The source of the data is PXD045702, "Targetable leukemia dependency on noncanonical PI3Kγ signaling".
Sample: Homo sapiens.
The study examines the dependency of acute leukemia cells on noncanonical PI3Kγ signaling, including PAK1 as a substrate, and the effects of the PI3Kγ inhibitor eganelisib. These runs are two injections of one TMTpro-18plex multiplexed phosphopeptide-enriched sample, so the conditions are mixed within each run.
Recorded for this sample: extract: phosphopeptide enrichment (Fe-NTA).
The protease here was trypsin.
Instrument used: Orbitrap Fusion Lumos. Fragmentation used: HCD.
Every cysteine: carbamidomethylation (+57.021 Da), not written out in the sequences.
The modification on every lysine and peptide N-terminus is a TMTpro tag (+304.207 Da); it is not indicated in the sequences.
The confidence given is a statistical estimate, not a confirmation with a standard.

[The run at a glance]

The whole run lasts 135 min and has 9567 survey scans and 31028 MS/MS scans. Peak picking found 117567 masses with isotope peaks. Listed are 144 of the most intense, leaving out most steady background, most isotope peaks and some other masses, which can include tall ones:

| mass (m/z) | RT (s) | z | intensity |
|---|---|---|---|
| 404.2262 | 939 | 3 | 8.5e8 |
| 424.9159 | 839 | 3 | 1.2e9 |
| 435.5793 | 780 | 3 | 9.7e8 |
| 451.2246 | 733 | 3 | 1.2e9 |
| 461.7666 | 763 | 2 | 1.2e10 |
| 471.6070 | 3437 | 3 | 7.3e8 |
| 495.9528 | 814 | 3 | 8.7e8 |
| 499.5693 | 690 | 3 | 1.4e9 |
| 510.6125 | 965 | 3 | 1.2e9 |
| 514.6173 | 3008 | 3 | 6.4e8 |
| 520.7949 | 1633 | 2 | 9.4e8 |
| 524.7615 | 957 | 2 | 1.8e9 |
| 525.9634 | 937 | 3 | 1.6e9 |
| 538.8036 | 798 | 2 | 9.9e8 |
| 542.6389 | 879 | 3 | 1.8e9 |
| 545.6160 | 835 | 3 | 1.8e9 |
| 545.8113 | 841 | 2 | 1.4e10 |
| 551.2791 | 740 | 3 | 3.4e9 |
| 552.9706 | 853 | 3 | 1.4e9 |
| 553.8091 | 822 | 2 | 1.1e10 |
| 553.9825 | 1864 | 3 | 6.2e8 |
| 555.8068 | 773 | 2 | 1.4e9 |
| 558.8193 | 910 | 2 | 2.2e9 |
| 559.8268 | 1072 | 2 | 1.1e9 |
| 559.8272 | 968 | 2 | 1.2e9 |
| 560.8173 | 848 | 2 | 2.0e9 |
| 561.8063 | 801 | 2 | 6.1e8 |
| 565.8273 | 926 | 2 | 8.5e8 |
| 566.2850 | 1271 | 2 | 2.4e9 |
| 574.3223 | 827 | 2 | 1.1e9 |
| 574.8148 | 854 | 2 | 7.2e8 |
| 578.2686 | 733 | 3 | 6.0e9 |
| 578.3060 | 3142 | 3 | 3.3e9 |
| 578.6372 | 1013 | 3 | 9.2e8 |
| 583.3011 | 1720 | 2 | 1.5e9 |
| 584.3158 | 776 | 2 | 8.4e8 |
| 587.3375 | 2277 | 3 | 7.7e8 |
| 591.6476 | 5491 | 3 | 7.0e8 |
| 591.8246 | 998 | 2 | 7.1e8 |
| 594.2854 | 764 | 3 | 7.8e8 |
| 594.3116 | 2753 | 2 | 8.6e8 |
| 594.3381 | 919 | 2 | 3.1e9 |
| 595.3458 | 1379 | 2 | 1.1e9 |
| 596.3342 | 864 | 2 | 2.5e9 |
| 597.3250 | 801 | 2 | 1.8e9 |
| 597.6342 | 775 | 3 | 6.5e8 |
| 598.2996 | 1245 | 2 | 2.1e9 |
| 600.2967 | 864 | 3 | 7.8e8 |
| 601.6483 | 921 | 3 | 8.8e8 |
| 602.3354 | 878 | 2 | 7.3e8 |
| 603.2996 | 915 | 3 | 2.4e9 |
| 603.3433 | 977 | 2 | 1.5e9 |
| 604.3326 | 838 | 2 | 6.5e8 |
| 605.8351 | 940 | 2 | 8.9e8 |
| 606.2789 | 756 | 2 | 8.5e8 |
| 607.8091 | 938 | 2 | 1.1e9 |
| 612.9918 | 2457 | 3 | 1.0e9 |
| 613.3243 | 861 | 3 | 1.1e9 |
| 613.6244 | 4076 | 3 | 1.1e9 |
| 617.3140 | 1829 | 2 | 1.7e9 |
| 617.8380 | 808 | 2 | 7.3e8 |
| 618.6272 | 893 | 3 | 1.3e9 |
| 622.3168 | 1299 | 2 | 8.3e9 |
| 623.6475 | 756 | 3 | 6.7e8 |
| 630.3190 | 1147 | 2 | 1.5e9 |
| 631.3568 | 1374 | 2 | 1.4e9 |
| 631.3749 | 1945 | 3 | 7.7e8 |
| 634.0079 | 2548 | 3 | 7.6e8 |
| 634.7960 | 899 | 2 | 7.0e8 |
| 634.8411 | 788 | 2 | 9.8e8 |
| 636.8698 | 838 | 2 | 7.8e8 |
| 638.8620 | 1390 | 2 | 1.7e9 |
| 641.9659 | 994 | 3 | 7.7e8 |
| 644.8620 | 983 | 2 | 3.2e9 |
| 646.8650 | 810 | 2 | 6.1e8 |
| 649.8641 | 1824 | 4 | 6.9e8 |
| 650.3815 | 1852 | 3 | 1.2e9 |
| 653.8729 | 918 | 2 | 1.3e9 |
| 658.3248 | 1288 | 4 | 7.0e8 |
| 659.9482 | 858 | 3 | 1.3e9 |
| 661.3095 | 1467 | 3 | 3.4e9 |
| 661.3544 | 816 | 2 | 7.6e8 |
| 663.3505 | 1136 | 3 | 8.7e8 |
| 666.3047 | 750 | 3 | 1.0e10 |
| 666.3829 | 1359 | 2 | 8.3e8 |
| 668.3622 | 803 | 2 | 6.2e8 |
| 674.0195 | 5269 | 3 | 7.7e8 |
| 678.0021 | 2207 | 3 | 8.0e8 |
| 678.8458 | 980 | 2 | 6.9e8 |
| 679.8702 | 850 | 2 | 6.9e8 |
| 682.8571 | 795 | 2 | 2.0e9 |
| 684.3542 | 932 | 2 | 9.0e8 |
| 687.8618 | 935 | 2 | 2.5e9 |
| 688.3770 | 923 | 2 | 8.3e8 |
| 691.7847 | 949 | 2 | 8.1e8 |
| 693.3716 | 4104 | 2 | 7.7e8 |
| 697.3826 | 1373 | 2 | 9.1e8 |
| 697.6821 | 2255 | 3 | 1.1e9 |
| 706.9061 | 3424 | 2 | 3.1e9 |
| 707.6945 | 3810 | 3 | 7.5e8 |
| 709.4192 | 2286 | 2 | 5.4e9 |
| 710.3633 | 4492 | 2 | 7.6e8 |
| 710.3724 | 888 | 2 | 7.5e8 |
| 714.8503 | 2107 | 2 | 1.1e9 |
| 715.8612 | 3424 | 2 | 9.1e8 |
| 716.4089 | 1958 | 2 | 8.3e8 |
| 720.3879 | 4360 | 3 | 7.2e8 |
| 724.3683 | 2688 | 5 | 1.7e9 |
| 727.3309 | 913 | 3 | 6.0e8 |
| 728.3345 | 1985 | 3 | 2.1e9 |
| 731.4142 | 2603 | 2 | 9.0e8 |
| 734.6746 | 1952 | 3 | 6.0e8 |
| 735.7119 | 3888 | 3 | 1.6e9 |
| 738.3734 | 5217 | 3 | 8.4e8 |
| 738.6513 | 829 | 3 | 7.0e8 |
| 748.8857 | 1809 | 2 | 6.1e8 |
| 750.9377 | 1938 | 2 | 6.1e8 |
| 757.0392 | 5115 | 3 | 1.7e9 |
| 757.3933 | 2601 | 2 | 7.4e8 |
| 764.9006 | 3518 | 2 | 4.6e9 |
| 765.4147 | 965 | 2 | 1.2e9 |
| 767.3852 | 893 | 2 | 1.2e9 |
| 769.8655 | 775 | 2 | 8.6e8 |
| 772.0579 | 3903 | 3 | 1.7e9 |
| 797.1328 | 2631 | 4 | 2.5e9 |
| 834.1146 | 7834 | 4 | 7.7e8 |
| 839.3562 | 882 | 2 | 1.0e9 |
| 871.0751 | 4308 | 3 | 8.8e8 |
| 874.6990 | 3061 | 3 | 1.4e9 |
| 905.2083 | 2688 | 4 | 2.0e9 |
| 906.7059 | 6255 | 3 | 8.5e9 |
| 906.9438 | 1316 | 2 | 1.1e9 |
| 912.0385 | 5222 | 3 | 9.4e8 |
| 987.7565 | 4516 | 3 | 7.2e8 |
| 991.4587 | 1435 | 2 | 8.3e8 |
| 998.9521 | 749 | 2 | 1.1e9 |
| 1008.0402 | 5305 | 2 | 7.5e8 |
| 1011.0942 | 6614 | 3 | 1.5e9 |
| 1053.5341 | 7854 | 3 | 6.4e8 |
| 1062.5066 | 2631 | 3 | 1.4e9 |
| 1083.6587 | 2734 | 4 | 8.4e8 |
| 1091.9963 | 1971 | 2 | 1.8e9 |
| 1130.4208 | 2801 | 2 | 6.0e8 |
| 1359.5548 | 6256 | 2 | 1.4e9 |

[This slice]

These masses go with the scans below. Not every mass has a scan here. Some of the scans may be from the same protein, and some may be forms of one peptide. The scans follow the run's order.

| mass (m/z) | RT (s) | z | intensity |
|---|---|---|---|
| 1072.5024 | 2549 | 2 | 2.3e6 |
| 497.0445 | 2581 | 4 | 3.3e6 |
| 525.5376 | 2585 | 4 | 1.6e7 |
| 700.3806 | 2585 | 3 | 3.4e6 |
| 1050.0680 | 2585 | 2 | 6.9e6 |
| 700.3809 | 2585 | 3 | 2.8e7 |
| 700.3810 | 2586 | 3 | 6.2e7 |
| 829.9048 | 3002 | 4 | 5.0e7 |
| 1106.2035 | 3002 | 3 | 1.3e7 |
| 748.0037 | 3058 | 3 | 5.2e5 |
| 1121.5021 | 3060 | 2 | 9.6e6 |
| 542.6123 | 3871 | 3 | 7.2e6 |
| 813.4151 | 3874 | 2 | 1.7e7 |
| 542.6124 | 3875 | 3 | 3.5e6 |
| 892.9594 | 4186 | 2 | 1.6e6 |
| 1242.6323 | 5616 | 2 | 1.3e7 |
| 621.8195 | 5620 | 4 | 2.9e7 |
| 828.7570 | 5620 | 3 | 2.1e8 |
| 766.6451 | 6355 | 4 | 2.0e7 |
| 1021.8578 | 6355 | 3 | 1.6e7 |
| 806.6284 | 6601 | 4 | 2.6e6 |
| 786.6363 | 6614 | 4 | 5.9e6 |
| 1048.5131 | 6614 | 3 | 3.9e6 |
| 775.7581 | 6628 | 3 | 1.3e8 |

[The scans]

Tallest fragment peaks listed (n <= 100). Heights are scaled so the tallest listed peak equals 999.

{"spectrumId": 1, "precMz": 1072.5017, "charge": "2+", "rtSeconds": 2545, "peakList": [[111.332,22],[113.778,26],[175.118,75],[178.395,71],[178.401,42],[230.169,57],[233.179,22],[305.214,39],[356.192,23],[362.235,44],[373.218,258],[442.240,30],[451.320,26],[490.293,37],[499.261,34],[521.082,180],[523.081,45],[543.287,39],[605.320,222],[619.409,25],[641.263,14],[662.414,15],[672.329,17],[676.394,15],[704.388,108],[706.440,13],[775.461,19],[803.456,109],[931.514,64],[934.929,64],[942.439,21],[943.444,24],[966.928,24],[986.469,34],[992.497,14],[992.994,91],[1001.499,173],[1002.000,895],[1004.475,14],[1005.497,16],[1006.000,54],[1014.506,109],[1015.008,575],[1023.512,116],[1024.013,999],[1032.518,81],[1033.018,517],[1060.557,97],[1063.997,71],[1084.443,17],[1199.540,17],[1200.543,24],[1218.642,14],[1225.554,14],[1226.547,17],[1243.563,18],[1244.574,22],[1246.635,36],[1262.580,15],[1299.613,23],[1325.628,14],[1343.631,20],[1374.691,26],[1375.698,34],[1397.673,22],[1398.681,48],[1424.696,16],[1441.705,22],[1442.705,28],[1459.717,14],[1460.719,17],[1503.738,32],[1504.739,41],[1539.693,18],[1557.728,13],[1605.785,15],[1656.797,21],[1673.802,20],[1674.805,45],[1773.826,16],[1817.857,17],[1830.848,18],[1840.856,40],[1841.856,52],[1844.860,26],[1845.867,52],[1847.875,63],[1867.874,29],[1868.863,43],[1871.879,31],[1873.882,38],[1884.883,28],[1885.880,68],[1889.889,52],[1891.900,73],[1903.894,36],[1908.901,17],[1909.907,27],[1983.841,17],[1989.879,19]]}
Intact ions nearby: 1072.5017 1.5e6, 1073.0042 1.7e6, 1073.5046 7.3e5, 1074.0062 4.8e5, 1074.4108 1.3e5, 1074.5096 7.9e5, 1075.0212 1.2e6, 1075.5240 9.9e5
Call: GQDVVQEWQETS(ph)PTR, fairly confident
From: Microtubule-associated protein 1A (MAP1A, P78559)
Matched peaks:
ion	m/z
y3	373.218
b3	605.320
parent-H3PO4++	1023.512
b5	803.456
b4	704.388
b7	1060.557
y1	175.118
b6	931.514
b1	362.235
b10 M+1	1504.739
y5-H3PO4	543.287
whole tag	305.214
b2	490.293
b8	1246.635
b9 M+1	1375.698
y8-H3PO4	986.469
b10	1503.738
y4-H3PO4	442.240
y12-H3PO4 M+1	1442.705
b9	1374.691
y3-NH3	356.192
y12-H3PO4	1441.705
y10-H3PO4 M+1	1244.574
b12-H3PO4	1673.802
a5	775.461
y10-H3PO4	1243.563
y12	1539.693
y6-H3PO4	672.329
y8	1084.443
a4	676.394
a8	1218.642
y5	641.263

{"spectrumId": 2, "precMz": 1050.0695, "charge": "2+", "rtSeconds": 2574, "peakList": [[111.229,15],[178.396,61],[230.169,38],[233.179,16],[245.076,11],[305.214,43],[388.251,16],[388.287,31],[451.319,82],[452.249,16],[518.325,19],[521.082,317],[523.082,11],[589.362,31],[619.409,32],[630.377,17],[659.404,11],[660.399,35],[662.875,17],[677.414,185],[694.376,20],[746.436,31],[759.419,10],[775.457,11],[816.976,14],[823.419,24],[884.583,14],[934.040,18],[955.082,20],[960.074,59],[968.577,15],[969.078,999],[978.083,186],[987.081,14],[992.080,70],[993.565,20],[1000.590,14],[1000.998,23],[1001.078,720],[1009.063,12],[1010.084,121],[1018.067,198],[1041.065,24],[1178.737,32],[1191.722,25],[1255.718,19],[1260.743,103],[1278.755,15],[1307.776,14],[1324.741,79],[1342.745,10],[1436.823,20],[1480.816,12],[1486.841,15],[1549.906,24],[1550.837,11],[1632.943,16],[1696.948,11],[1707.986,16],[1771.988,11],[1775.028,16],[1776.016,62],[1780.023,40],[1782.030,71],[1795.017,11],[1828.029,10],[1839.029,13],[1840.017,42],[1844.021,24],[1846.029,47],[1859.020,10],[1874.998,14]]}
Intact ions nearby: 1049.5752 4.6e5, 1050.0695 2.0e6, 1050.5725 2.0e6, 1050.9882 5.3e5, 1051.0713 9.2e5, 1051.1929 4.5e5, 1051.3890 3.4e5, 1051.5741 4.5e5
Call: M(ox)LEEKS(ph)PEK, confident
From: Microtubule-associated protein 1A (MAP1A, P78559)
Matched peaks:
ion	m/z
parent-H3PO4++	1001.078
parent-CH4SO++	1018.067
y3	677.414
y1	451.319
b6-H3PO4	1324.741
whole tag	305.214
y5-H3PO4	1178.737
y4-H3PO4	746.436
b5-CH4SO	1191.722
b4	823.419
parent-H2O++	1041.065
y8-H3PO4	1549.906
b3	694.376
y7-H3PO4	1436.823
b5	1255.718
b3-CH4SO	630.377
b6-H3PO4++	662.875
b1	452.249
y6-H3PO4	1307.776
y8-H3PO4++	775.457
y3-H2O	659.404
b8-H3PO4	1550.837
b4-CH4SO	759.419

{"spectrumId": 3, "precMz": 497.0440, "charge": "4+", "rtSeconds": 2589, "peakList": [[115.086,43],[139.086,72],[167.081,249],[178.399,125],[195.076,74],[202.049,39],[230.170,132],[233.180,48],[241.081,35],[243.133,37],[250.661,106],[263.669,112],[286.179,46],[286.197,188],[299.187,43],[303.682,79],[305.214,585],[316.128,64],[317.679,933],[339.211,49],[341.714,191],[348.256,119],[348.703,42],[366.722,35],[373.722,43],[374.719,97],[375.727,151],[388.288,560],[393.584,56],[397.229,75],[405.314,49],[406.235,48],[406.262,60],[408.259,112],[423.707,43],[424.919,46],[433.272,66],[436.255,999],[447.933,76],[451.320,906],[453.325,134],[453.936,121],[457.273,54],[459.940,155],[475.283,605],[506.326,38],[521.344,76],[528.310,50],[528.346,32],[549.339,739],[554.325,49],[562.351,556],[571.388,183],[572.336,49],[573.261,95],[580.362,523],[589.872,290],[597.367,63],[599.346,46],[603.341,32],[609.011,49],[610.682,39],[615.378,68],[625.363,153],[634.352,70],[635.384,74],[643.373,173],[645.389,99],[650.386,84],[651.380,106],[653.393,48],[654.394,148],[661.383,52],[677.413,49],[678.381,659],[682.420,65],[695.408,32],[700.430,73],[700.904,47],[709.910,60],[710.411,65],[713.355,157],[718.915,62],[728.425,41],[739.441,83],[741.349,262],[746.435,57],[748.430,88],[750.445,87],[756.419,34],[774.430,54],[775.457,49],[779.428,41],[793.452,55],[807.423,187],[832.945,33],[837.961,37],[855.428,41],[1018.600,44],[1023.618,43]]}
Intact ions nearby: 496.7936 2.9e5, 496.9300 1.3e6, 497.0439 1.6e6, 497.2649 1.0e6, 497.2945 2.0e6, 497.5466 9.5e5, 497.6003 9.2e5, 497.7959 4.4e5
Call: MLEEKS(-h2o)PEK, fairly confident
From: Microtubule-associated protein 1A (MAP1A, P78559)
Matched peaks:
ion	m/z
b1	436.255
y1	451.320
b2	549.339
b3	678.381
whole tag	305.214
y2-H2O	562.351
y2	580.362
y5++	589.872
internal S(-h2o)P	167.081
b4	807.423
y6++	654.394
a1	408.259
y6-H2O++	645.389
a3	650.386
a2	521.344
internal S(-h2o)P-CO	139.086
y7-H2O++ M+1	710.411
y7++	718.915
y7-H2O++	709.910
y4	746.435
y5+++	393.584
y3	677.413
y8++	775.457
y3++	339.211
y4++	373.722
a4	779.428
y4-H2O	728.425
internal LE	243.133

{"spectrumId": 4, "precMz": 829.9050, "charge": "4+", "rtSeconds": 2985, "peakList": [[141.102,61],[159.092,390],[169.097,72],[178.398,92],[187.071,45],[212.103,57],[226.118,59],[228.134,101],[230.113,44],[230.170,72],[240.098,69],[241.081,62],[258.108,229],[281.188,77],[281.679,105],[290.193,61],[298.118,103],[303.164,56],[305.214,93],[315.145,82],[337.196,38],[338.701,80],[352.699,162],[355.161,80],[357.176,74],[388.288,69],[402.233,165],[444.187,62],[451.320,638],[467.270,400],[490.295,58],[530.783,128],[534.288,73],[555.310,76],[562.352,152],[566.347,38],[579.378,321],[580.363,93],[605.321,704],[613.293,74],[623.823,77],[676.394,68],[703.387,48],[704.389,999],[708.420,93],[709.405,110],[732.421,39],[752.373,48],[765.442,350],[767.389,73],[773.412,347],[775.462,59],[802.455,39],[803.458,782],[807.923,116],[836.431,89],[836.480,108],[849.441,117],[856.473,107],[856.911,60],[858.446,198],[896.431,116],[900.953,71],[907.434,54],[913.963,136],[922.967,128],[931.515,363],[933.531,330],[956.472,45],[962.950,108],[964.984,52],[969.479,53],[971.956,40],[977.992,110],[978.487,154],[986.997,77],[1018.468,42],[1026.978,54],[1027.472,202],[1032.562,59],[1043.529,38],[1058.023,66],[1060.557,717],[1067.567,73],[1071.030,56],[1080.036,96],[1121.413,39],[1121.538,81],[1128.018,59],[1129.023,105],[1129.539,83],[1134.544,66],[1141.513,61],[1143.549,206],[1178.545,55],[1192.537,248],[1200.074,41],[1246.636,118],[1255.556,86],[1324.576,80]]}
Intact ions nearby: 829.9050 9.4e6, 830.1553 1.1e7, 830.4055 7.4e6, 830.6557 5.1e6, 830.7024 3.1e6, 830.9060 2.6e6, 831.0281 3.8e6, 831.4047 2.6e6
Relative to scan 1, the neutral mass is about 1172.60 Da heavier. The peaks in common include scan 1's b2, b3, b4, b5, b6, b7 and b8.
Call: GQDVVQEWQETS(ph)PTREEPAGEQK, confident
From: Microtubule-associated protein 1A (MAP1A, P78559)
Matched peaks:
ion	m/z
b4	704.389
b5	803.458
b7	1060.557
b3	605.321
y1	451.320
y6++	467.270
W immonium	159.092
b6	931.515
y4	765.442
y11++	773.412
y6	933.531
y2	579.378
b17++	1192.537
internal QE	258.108
b17-H3PO4++	1143.549
y15-NH3++	1027.472
y13-H3PO4++	858.446
y2-NH3	562.352
y14-H3PO4++	922.967
b8	1246.636
y12-H3PO4++	807.923
y5	836.480
y14-H2O++	962.950
y16++	1129.023
y2-NH3++	281.679
internal VQ	228.134
y16-H3PO4++	1080.036
y3	708.420
whole tag	305.214
internal WQ	315.145
internal EPAG	355.161
y15-H3PO4++	986.997
internal PTREE	613.293
internal VQE	357.176
internal PA	169.097
internal QE-H2O	240.098
a4	676.394
internal QEW	444.187
internal PA-CO	141.102
y2++	290.193
y12++	856.911
internal PAG	226.118
a5	775.462
a7	1032.562
b16++	1128.018
b2	490.295
y15-H2O++	1026.978
y13++	907.434
internal GE	187.071
internal QE-CO	230.113
y14++	971.956
b7-NH3	1043.529

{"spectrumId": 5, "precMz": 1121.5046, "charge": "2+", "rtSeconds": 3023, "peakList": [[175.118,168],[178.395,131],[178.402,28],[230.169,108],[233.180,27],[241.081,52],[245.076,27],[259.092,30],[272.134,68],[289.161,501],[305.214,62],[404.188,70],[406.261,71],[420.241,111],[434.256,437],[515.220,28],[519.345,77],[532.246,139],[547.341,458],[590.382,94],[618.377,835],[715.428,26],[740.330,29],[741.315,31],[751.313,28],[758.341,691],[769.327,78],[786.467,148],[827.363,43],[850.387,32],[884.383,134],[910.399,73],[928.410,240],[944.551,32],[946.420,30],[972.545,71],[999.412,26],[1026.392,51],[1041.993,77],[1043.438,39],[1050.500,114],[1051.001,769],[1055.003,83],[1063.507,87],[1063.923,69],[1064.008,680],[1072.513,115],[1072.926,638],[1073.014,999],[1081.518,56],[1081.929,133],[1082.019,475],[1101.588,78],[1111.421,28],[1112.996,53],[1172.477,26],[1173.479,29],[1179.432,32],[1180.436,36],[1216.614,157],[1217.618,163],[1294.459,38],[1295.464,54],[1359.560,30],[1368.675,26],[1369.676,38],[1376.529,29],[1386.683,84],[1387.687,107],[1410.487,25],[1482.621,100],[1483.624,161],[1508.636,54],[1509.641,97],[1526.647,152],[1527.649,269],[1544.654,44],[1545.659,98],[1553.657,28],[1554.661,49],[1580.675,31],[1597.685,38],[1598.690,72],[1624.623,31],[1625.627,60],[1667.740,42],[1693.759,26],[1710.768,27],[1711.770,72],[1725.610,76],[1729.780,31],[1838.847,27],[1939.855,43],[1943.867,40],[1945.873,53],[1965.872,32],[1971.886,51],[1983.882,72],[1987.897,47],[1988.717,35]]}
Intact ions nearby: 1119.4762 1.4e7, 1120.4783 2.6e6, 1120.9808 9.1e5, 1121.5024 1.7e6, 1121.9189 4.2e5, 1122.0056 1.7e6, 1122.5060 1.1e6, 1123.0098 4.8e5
Call: ELAPAWEDTS(ph)PEQDNR, confident
From: Microtubule-associated protein 1A (MAP1A, P78559)
Matched peaks:
ion	m/z
b3	618.377
y6	758.341
y2	289.161
b2	547.341
b1	434.256
y13-H3PO4 M+1	1527.649
y8-H3PO4	928.410
y1	175.118
b8 M+1	1217.618
b8	1216.614
y13-H3PO4	1526.647
b5	786.467
y4	532.246
parent-H3PO4++	1072.513
b10-H3PO4 M+1	1387.687
a3	590.382
b10-H3PO4	1386.683
b7	1101.588
a2	519.345
y14-H3PO4 M+1	1598.690
b6	972.545
a1	406.261
y3	404.188
y2-NH3	272.134
whole tag	305.214
y13 M+1	1625.627
parent-NH3++	1112.996
y8	1026.392
y7-H3PO4	827.363
y9-H3PO4	1043.438
y14-H3PO4	1597.685
a6	944.551
y13	1624.623
y6-NH3	741.315
y10-H3PO4 M+1	1173.479
y6-H2O	740.330
y4-NH3	515.220
b12	1710.768
internal ED	245.076
b4	715.428
y10-H3PO4	1172.477

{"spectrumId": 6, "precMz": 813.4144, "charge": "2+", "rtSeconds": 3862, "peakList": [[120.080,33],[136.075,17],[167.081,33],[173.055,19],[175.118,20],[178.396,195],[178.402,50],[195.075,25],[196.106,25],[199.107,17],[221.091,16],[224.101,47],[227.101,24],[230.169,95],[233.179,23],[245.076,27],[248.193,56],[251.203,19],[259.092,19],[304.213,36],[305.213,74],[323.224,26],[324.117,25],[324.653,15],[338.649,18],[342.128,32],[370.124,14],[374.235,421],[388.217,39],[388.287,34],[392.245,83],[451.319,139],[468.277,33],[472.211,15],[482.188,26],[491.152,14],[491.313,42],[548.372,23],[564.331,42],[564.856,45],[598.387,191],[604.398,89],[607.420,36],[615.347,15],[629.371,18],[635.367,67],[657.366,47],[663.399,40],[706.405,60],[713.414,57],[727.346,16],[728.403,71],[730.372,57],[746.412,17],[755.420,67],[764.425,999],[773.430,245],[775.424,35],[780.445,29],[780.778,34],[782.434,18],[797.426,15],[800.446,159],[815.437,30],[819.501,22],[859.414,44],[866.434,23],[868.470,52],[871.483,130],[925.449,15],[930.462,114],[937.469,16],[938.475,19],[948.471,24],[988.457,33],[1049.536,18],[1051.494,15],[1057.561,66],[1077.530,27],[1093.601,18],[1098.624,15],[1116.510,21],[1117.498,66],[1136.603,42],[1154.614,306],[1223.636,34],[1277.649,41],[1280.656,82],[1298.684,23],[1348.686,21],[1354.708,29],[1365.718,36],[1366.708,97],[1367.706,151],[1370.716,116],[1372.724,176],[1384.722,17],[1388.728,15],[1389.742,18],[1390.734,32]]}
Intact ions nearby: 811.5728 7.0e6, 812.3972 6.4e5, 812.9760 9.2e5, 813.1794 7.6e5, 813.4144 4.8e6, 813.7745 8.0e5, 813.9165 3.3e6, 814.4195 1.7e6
Call: S(ph)PWASDFK, confident
From: Microtubule-associated protein 1A (MAP1A, P78559)
Matched peaks:
ion	m/z
parent-H3PO4++	764.425
y7	1154.614
y2	598.387
y4	800.446
y1	451.319
y5	871.483
b6-H3PO4	930.462
whole tag	305.213
b4-H3PO4	728.403
y6	1057.561
y3	713.414
b3-H3PO4	657.366
y7-H2O	1136.603
F immonium	120.080
b5-H3PO4	815.437
b7-H3PO4	1077.530
y4-H2O	782.434
a3	727.346
b1	472.211

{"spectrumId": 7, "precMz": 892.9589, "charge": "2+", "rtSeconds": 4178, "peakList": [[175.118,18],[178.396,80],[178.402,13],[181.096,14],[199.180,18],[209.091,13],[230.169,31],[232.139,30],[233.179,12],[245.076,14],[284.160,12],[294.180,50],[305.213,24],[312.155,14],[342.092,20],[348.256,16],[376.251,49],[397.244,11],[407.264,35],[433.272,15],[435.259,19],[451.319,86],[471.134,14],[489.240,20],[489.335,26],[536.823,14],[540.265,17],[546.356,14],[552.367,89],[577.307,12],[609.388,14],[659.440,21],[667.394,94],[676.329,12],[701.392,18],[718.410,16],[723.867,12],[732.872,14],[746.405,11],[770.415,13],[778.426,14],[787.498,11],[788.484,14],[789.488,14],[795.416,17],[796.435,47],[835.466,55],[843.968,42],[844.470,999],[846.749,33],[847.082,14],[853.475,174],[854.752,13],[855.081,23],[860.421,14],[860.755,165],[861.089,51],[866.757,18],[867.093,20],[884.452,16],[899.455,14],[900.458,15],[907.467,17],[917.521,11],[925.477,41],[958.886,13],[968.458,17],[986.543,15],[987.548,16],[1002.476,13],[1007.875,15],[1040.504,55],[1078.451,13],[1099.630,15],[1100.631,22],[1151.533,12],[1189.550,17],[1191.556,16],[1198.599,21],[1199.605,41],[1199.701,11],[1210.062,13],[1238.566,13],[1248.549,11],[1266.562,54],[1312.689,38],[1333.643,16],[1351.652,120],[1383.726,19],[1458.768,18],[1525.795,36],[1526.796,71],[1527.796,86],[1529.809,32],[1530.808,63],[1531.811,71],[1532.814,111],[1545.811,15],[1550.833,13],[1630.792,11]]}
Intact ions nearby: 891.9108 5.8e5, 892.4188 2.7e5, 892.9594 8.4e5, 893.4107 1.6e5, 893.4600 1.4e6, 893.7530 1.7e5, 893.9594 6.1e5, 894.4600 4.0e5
Call: ALGLEES(ph)LVQEGR, fairly confident
From: Microtubule-associated protein 1A (MAP1A, P78559)
Matched peaks:
ion	m/z
b1	376.251
parent-H3PO4++	843.968
y2	232.139
b2	489.335
whole tag	305.213
y11-H3PO4	1198.599
b4	659.440
y4	489.240
y6	701.392
y1	175.118
a1	348.256
b7-H3PO4 M+1	987.548
b7-H3PO4	986.543
y8-H3PO4 M+1	900.458
b8-H3PO4	1099.630
y8-H3PO4	899.455
b3	546.356
b5	788.484
y7-H3PO4	770.415
b6	917.521

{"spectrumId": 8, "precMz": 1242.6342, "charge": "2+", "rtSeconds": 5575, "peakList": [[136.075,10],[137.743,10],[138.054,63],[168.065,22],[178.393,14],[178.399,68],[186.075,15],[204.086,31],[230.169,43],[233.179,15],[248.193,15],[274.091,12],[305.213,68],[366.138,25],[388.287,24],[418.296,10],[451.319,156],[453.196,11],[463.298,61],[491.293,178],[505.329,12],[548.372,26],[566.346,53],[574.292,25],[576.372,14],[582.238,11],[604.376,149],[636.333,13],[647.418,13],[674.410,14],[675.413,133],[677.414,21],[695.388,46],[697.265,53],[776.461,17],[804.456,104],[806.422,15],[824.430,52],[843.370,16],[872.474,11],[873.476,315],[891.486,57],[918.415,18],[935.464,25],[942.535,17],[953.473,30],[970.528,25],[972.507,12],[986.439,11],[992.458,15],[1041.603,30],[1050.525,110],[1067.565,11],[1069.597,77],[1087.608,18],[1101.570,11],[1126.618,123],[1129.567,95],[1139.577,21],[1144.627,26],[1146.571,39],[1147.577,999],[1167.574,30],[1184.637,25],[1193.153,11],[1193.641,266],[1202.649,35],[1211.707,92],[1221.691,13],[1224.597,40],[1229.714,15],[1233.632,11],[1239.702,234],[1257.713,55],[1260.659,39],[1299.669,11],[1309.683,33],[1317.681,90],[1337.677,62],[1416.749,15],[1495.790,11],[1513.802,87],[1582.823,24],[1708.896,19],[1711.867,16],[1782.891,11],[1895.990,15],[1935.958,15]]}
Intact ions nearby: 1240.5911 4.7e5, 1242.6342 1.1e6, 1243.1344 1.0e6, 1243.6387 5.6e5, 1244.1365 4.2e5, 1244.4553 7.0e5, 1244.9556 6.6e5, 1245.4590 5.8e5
Call: WLAES(ph)PVGLPPEEEDK, confident
From: Microtubule-associated protein 1A (MAP1A, P78559)
Matched peaks:
ion	m/z
y7	1147.577
b5-H3PO4	873.476
parent-H3PO4++	1193.641
b9-H3PO4	1239.702
b1	491.293
y1	451.319
b2	604.376
b3	675.413
b8-H3PO4	1126.618
y6	1050.525
b4	804.456
y7-H2O	1129.567
y9	1317.681
y11	1513.802
b7-H3PO4	1069.597
whole tag	305.213
b9	1337.677
a1	463.298
y2	566.346
internal PPEEED	697.265
y4	824.430
y3	695.388
b8	1224.597
y8	1260.659
a9	1309.683
b7	1167.574
y5	953.473
y5-H2O	935.464
b6-H3PO4	970.528
y12-H3PO4	1582.823
a7	1139.577
a4	776.461
y13-H3PO4	1711.867
y10	1416.749
y15-H3PO4	1895.990
b15-H3PO4	1935.958
y4-H2O	806.422
a3	647.418
y14-H3PO4	1782.891
internal PPEEE	582.238
internal PPEE	453.196
parent-H2O++	1233.632
y9-H2O	1299.669
y11-H2O	1495.790

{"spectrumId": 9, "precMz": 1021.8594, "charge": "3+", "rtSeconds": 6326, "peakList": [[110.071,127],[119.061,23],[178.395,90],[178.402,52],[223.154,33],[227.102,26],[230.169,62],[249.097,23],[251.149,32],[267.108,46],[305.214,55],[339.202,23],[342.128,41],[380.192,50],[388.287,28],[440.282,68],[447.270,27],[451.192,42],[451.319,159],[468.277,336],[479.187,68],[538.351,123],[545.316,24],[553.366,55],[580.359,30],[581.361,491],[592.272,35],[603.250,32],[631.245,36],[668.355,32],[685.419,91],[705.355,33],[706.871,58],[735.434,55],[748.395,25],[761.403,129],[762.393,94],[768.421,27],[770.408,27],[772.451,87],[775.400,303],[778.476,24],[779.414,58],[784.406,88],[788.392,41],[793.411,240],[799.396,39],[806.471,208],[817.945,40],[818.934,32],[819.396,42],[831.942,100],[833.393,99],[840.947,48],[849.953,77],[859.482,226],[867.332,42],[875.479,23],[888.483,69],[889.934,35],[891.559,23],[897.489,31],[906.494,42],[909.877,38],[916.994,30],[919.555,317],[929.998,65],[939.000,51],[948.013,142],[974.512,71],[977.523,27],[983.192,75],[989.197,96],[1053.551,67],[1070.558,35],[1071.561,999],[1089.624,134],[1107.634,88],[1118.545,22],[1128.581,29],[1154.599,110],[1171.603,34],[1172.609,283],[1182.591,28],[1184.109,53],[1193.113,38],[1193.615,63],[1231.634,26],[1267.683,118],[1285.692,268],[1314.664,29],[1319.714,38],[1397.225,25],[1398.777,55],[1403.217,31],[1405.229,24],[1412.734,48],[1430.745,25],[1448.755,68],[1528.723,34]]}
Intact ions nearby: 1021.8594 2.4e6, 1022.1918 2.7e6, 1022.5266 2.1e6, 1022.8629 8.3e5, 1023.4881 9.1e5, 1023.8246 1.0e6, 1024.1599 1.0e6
Call: YLPGAITS(ph)PDEHILTPDSSFSK, fairly confident or YLPGAIT(ph)SPDEHILTPDSSFSK, doubtful
From: Microtubule-associated protein 1A (MAP1A, P78559)
Matched peaks for the first candidate:
ion	m/z
y7	1071.561
b2	581.361
b1	468.277
b6	919.555
y8	1172.609
y9	1285.692
y5	859.482
b5	806.471
y1	451.319
b15-H3PO4++	948.013
b8-H3PO4	1089.624
H immonium	110.071
y2	538.351
y9-H2O	1267.683
y8-H2O	1154.599
b12++	833.393
parent-H3PO4+++	989.197
y3	685.419
b12-H3PO4++	784.406
y4	772.451
y6	974.512
internal ITS(ph)P	479.187
a1	440.282
y7-H2O	1053.551
y20-H3PO4++ M+1	1193.615
whole tag	305.214
a2	553.366
b4	735.434
y10	1398.777
internal EHI	380.192
b13-H3PO4++	840.947
internal EH	267.108
internal PDE	342.128
y20-H3PO4++	1193.113
internal PDEHI	592.272
b13++	889.934
b11	1528.723
internal HI-CO	223.154
internal PDEHIL	705.355
internal HI	251.149
b14-H3PO4++	897.489
y11++	768.421
b11-H3PO4	1430.745
a5	778.476
a6	891.559
internal EH-H2O	249.097
internal LPGA	339.202

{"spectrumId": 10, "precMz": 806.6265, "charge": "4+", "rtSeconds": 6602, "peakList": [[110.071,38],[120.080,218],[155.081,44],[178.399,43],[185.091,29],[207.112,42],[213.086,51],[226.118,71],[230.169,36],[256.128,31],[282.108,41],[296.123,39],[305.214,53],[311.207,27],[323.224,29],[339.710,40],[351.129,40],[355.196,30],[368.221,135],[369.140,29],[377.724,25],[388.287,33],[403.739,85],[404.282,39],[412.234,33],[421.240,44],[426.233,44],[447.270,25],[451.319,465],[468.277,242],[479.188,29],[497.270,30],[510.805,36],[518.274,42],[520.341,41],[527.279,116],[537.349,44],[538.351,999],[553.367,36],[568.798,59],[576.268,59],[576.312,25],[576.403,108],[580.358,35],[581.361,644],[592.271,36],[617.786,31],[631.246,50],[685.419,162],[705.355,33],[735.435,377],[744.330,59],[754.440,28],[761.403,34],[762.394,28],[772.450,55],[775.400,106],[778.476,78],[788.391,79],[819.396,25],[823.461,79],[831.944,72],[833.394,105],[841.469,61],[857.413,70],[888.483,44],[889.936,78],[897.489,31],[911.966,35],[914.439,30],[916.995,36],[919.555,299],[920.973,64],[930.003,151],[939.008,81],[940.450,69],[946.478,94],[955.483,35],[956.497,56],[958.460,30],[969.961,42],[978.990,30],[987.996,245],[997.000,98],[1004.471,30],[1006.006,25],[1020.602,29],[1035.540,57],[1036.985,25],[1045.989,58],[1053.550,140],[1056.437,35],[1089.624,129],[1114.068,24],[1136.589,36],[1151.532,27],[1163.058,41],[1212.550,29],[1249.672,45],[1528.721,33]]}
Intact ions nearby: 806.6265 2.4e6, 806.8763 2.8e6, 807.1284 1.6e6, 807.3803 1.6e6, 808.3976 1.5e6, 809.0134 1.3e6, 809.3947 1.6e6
Relative to scan 9, this peptide measures about 159.92 Da heavier. The peaks in common include scan 9's b6, b11, b12++, b13++, y1, y2, y3 and y4.
Call: YLPGAITS(ph)PDEHILT(ph)PDS(ph)SFSK, leaning or YLPGAITS(ph)PDEHILT(ph)PDSS(ph)FSK, doubtful
From: Microtubule-associated protein 1A (MAP1A, P78559)
Matched peaks for the first candidate:
ion	m/z
y2	538.351
b2	581.361
y1	451.319
b4	735.435
b6	919.555
b15-H3PO4++	987.996
b1	468.277
F immonium	120.080
y3	685.419
y7-H3PO4	1053.550
b8-H3PO4	1089.624
y7-H3PO4++	527.279
b12++	833.394
b14++	946.478
b13++	889.936
internal PGA	226.118
y5-H3PO4	841.469
y7++	576.268
y6-H3PO4	956.497
y4	772.450
whole tag	305.214
internal PD	213.086
internal PG	155.081
y5-H3PO4++	421.240
y14-H3PO4++	969.961
y2-H2O	520.341
H immonium	110.071
a2	553.367
internal PDEHI	592.271
b11	1528.721
internal PDEHIL	705.355
y8-H3PO4++	617.786
b14-H3PO4++	897.489
b7	1020.602
internal ITS(ph)P	479.188
internal PD-CO	185.091
y4-H2O	754.440
y7	1151.532
y4-H2O++	377.724
b15++	1036.985

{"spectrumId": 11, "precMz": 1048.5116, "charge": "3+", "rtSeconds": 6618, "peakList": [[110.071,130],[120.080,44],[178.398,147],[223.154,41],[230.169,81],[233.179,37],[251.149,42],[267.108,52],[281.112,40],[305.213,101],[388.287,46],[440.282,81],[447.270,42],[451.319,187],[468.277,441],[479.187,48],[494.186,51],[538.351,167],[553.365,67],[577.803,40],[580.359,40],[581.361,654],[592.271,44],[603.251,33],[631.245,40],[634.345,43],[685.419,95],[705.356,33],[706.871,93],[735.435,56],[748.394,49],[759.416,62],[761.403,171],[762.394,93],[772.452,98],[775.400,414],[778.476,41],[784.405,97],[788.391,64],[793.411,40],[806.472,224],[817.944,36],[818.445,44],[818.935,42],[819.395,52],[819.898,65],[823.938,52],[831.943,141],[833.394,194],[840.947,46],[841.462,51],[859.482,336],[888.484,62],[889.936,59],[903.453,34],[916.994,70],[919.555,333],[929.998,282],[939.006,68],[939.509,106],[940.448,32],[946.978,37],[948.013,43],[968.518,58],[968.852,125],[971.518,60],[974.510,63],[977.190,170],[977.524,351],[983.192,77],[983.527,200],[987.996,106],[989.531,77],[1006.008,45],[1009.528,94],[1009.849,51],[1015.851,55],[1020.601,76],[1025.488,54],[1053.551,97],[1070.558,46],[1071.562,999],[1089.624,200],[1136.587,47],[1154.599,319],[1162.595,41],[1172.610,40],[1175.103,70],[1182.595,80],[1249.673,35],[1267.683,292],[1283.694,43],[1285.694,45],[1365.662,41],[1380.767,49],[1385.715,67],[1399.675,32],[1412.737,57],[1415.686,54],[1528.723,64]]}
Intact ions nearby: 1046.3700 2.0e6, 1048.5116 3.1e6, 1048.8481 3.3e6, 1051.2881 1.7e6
Compared with scan 9, the neutral mass is about 79.96 Da heavier. Recurring here: that scan's b13++, y1, y2, y3, y4, y5, y6 and y7. Shifted by that mass: scan 9's y9 to 1365.662.
Call: YLPGAITS(ph)PDEHILT(ph)PDSSFSK, confident
From: Microtubule-associated protein 1A (MAP1A, P78559)
Matched peaks:
ion	m/z
y7	1071.562
b2	581.361
b1	468.277
y5	859.482
b6	919.555
y8-H3PO4	1154.599
y9-H3PO4	1267.683
b5	806.472
b8-H3PO4	1089.624
b12++	833.394
y1	451.319
y2	538.351
H immonium	110.071
b15-H3PO4++	987.996
whole tag	305.213
y4	772.452
b12-H3PO4++	784.405
y7-H2O	1053.551
y3	685.419
a1	440.282
b7	1020.601
a2	553.365
b11	1528.723
y6	974.510
y11-H3PO4++	759.416
b13++	889.936
b4	735.435
parent-H3PO4+++	1015.851
internal EH	267.108
y12-H3PO4++	823.938
y10-H3PO4	1380.767
internal ITS(ph)P	479.187
b13-H3PO4++	840.947
internal PDEHI	592.271
F immonium	120.080
y9-H3PO4++	634.345
internal HI	251.149
y9	1365.662
internal HI-CO	223.154
a5	778.476
y8-H3PO4++	577.803
internal PDEHIL	705.356
b10	1399.675

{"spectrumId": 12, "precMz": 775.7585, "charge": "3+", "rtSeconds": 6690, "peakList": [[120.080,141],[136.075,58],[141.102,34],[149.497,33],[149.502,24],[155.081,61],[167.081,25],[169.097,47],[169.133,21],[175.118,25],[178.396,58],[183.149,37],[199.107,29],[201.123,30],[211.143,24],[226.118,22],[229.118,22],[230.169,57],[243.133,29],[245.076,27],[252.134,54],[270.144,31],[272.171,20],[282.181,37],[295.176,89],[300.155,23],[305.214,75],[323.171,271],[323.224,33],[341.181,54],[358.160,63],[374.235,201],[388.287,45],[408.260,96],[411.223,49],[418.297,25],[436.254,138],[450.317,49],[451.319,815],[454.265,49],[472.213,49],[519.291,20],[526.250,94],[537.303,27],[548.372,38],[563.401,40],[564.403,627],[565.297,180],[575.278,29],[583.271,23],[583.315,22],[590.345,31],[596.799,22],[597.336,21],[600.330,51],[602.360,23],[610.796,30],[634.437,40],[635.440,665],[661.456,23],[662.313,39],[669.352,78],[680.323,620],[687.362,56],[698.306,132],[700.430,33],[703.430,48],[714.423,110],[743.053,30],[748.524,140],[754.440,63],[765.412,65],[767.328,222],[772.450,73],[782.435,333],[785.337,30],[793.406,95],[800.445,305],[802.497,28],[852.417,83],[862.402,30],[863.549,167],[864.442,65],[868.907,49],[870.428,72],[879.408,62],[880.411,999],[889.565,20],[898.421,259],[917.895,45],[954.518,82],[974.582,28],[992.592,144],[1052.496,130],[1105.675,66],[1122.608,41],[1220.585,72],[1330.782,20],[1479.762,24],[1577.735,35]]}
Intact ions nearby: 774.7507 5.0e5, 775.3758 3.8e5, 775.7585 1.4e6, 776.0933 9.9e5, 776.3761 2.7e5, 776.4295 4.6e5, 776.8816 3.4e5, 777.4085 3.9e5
Call: S(ph)PESLPGPALEDIAIK, confident
From: Microtubule-associated protein 1A (MAP1A, P78559)
Matched peaks:
ion	m/z
b5-H2O	880.411
y1	451.319
y3	635.440
y2	564.403
b5-H3PO4	800.445
internal PGPA	323.171
b5	898.421
b4-H2O	767.328
internal PGPALE	565.297
y5	863.549
y6	992.592
y4	748.524
internal PGPAL	436.254
b3	698.306
b7	1052.496
y11++	714.423
internal PALED	526.250
b7-H3PO4	954.518
whole tag	305.214
a5	870.428
b9	1220.585
y7	1105.675
internal LED	358.160
internal PG	155.081
b4-H3PO4	687.362
internal PGP	252.134
b3-H3PO4	600.330
internal PALE	411.223
b1	472.213
internal PA	169.097
b9-H3PO4	1122.608
internal PAL	282.181
internal LP-CO	183.149
b12	1577.735
internal PA-CO	141.102
internal SL	201.123
b4	785.337
internal LE	243.133
y6-H2O	974.582
internal ED	245.076
b12-H3PO4	1479.762
internal LP	211.143
internal DIA	300.155
internal DI	229.118
internal GPA	226.118
y10	1330.782

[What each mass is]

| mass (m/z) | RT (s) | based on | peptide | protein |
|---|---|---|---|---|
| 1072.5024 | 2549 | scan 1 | GQDVVQEWQETS(ph)PTR | MAP1A |
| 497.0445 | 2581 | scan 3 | MLEEKS(-h2o)PEK | MAP1A |
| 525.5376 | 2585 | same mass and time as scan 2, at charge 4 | M(ox)LEEKS(ph)PEK | MAP1A |
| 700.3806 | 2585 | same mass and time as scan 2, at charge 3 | M(ox)LEEKS(ph)PEK | MAP1A |
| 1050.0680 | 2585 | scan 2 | M(ox)LEEKS(ph)PEK | MAP1A |
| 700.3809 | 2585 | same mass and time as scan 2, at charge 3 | M(ox)LEEKS(ph)PEK | MAP1A |
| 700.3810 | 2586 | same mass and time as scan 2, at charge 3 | M(ox)LEEKS(ph)PEK | MAP1A |
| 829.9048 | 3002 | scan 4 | GQDVVQEWQETS(ph)PTREEPAGEQK | MAP1A |
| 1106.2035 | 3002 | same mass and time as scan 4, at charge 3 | GQDVVQEWQETS(ph)PTREEPAGEQK | MAP1A |
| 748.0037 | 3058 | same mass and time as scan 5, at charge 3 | ELAPAWEDTS(ph)PEQDNR | MAP1A |
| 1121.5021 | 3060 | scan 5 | ELAPAWEDTS(ph)PEQDNR | MAP1A |
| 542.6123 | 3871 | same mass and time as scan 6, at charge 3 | S(ph)PWASDFK | MAP1A |
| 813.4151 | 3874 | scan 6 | S(ph)PWASDFK | MAP1A |
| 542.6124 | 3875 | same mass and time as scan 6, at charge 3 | S(ph)PWASDFK | MAP1A |
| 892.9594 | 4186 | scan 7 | ALGLEES(ph)LVQEGR | MAP1A |
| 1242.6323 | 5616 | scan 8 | WLAES(ph)PVGLPPEEEDK | MAP1A |
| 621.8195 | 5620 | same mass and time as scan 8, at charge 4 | WLAES(ph)PVGLPPEEEDK | MAP1A |
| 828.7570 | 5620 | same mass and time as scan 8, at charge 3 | WLAES(ph)PVGLPPEEEDK | MAP1A |
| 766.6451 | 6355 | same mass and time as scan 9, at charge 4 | YLPGAITS(ph)PDEHILTPDSSFSK (site uncertain) | MAP1A |
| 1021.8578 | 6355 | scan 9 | YLPGAITS(ph)PDEHILTPDSSFSK (site uncertain) | MAP1A |
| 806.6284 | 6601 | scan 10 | YLPGAITS(ph)PDEHILT(ph)PDS(ph)SFSK (site uncertain) | MAP1A |
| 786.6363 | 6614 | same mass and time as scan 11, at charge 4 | YLPGAITS(ph)PDEHILT(ph)PDSSFSK | MAP1A |
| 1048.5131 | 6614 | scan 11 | YLPGAITS(ph)PDEHILT(ph)PDSSFSK | MAP1A |
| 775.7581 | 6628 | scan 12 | S(ph)PESLPGPALEDIAIK | MAP1A |

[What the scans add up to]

- Scans 1, 2, 3, 4, 5, 6, 7, 8, 9, 10, 11 and 12: 9 peptides of Microtubule-associated protein 1A (MAP1A, P78559). These scans cover residues 1304-1341, 1595-1603, 1620-1632, 1643-1681, 1749-1756 and 1772-1787 of its 2803 residues.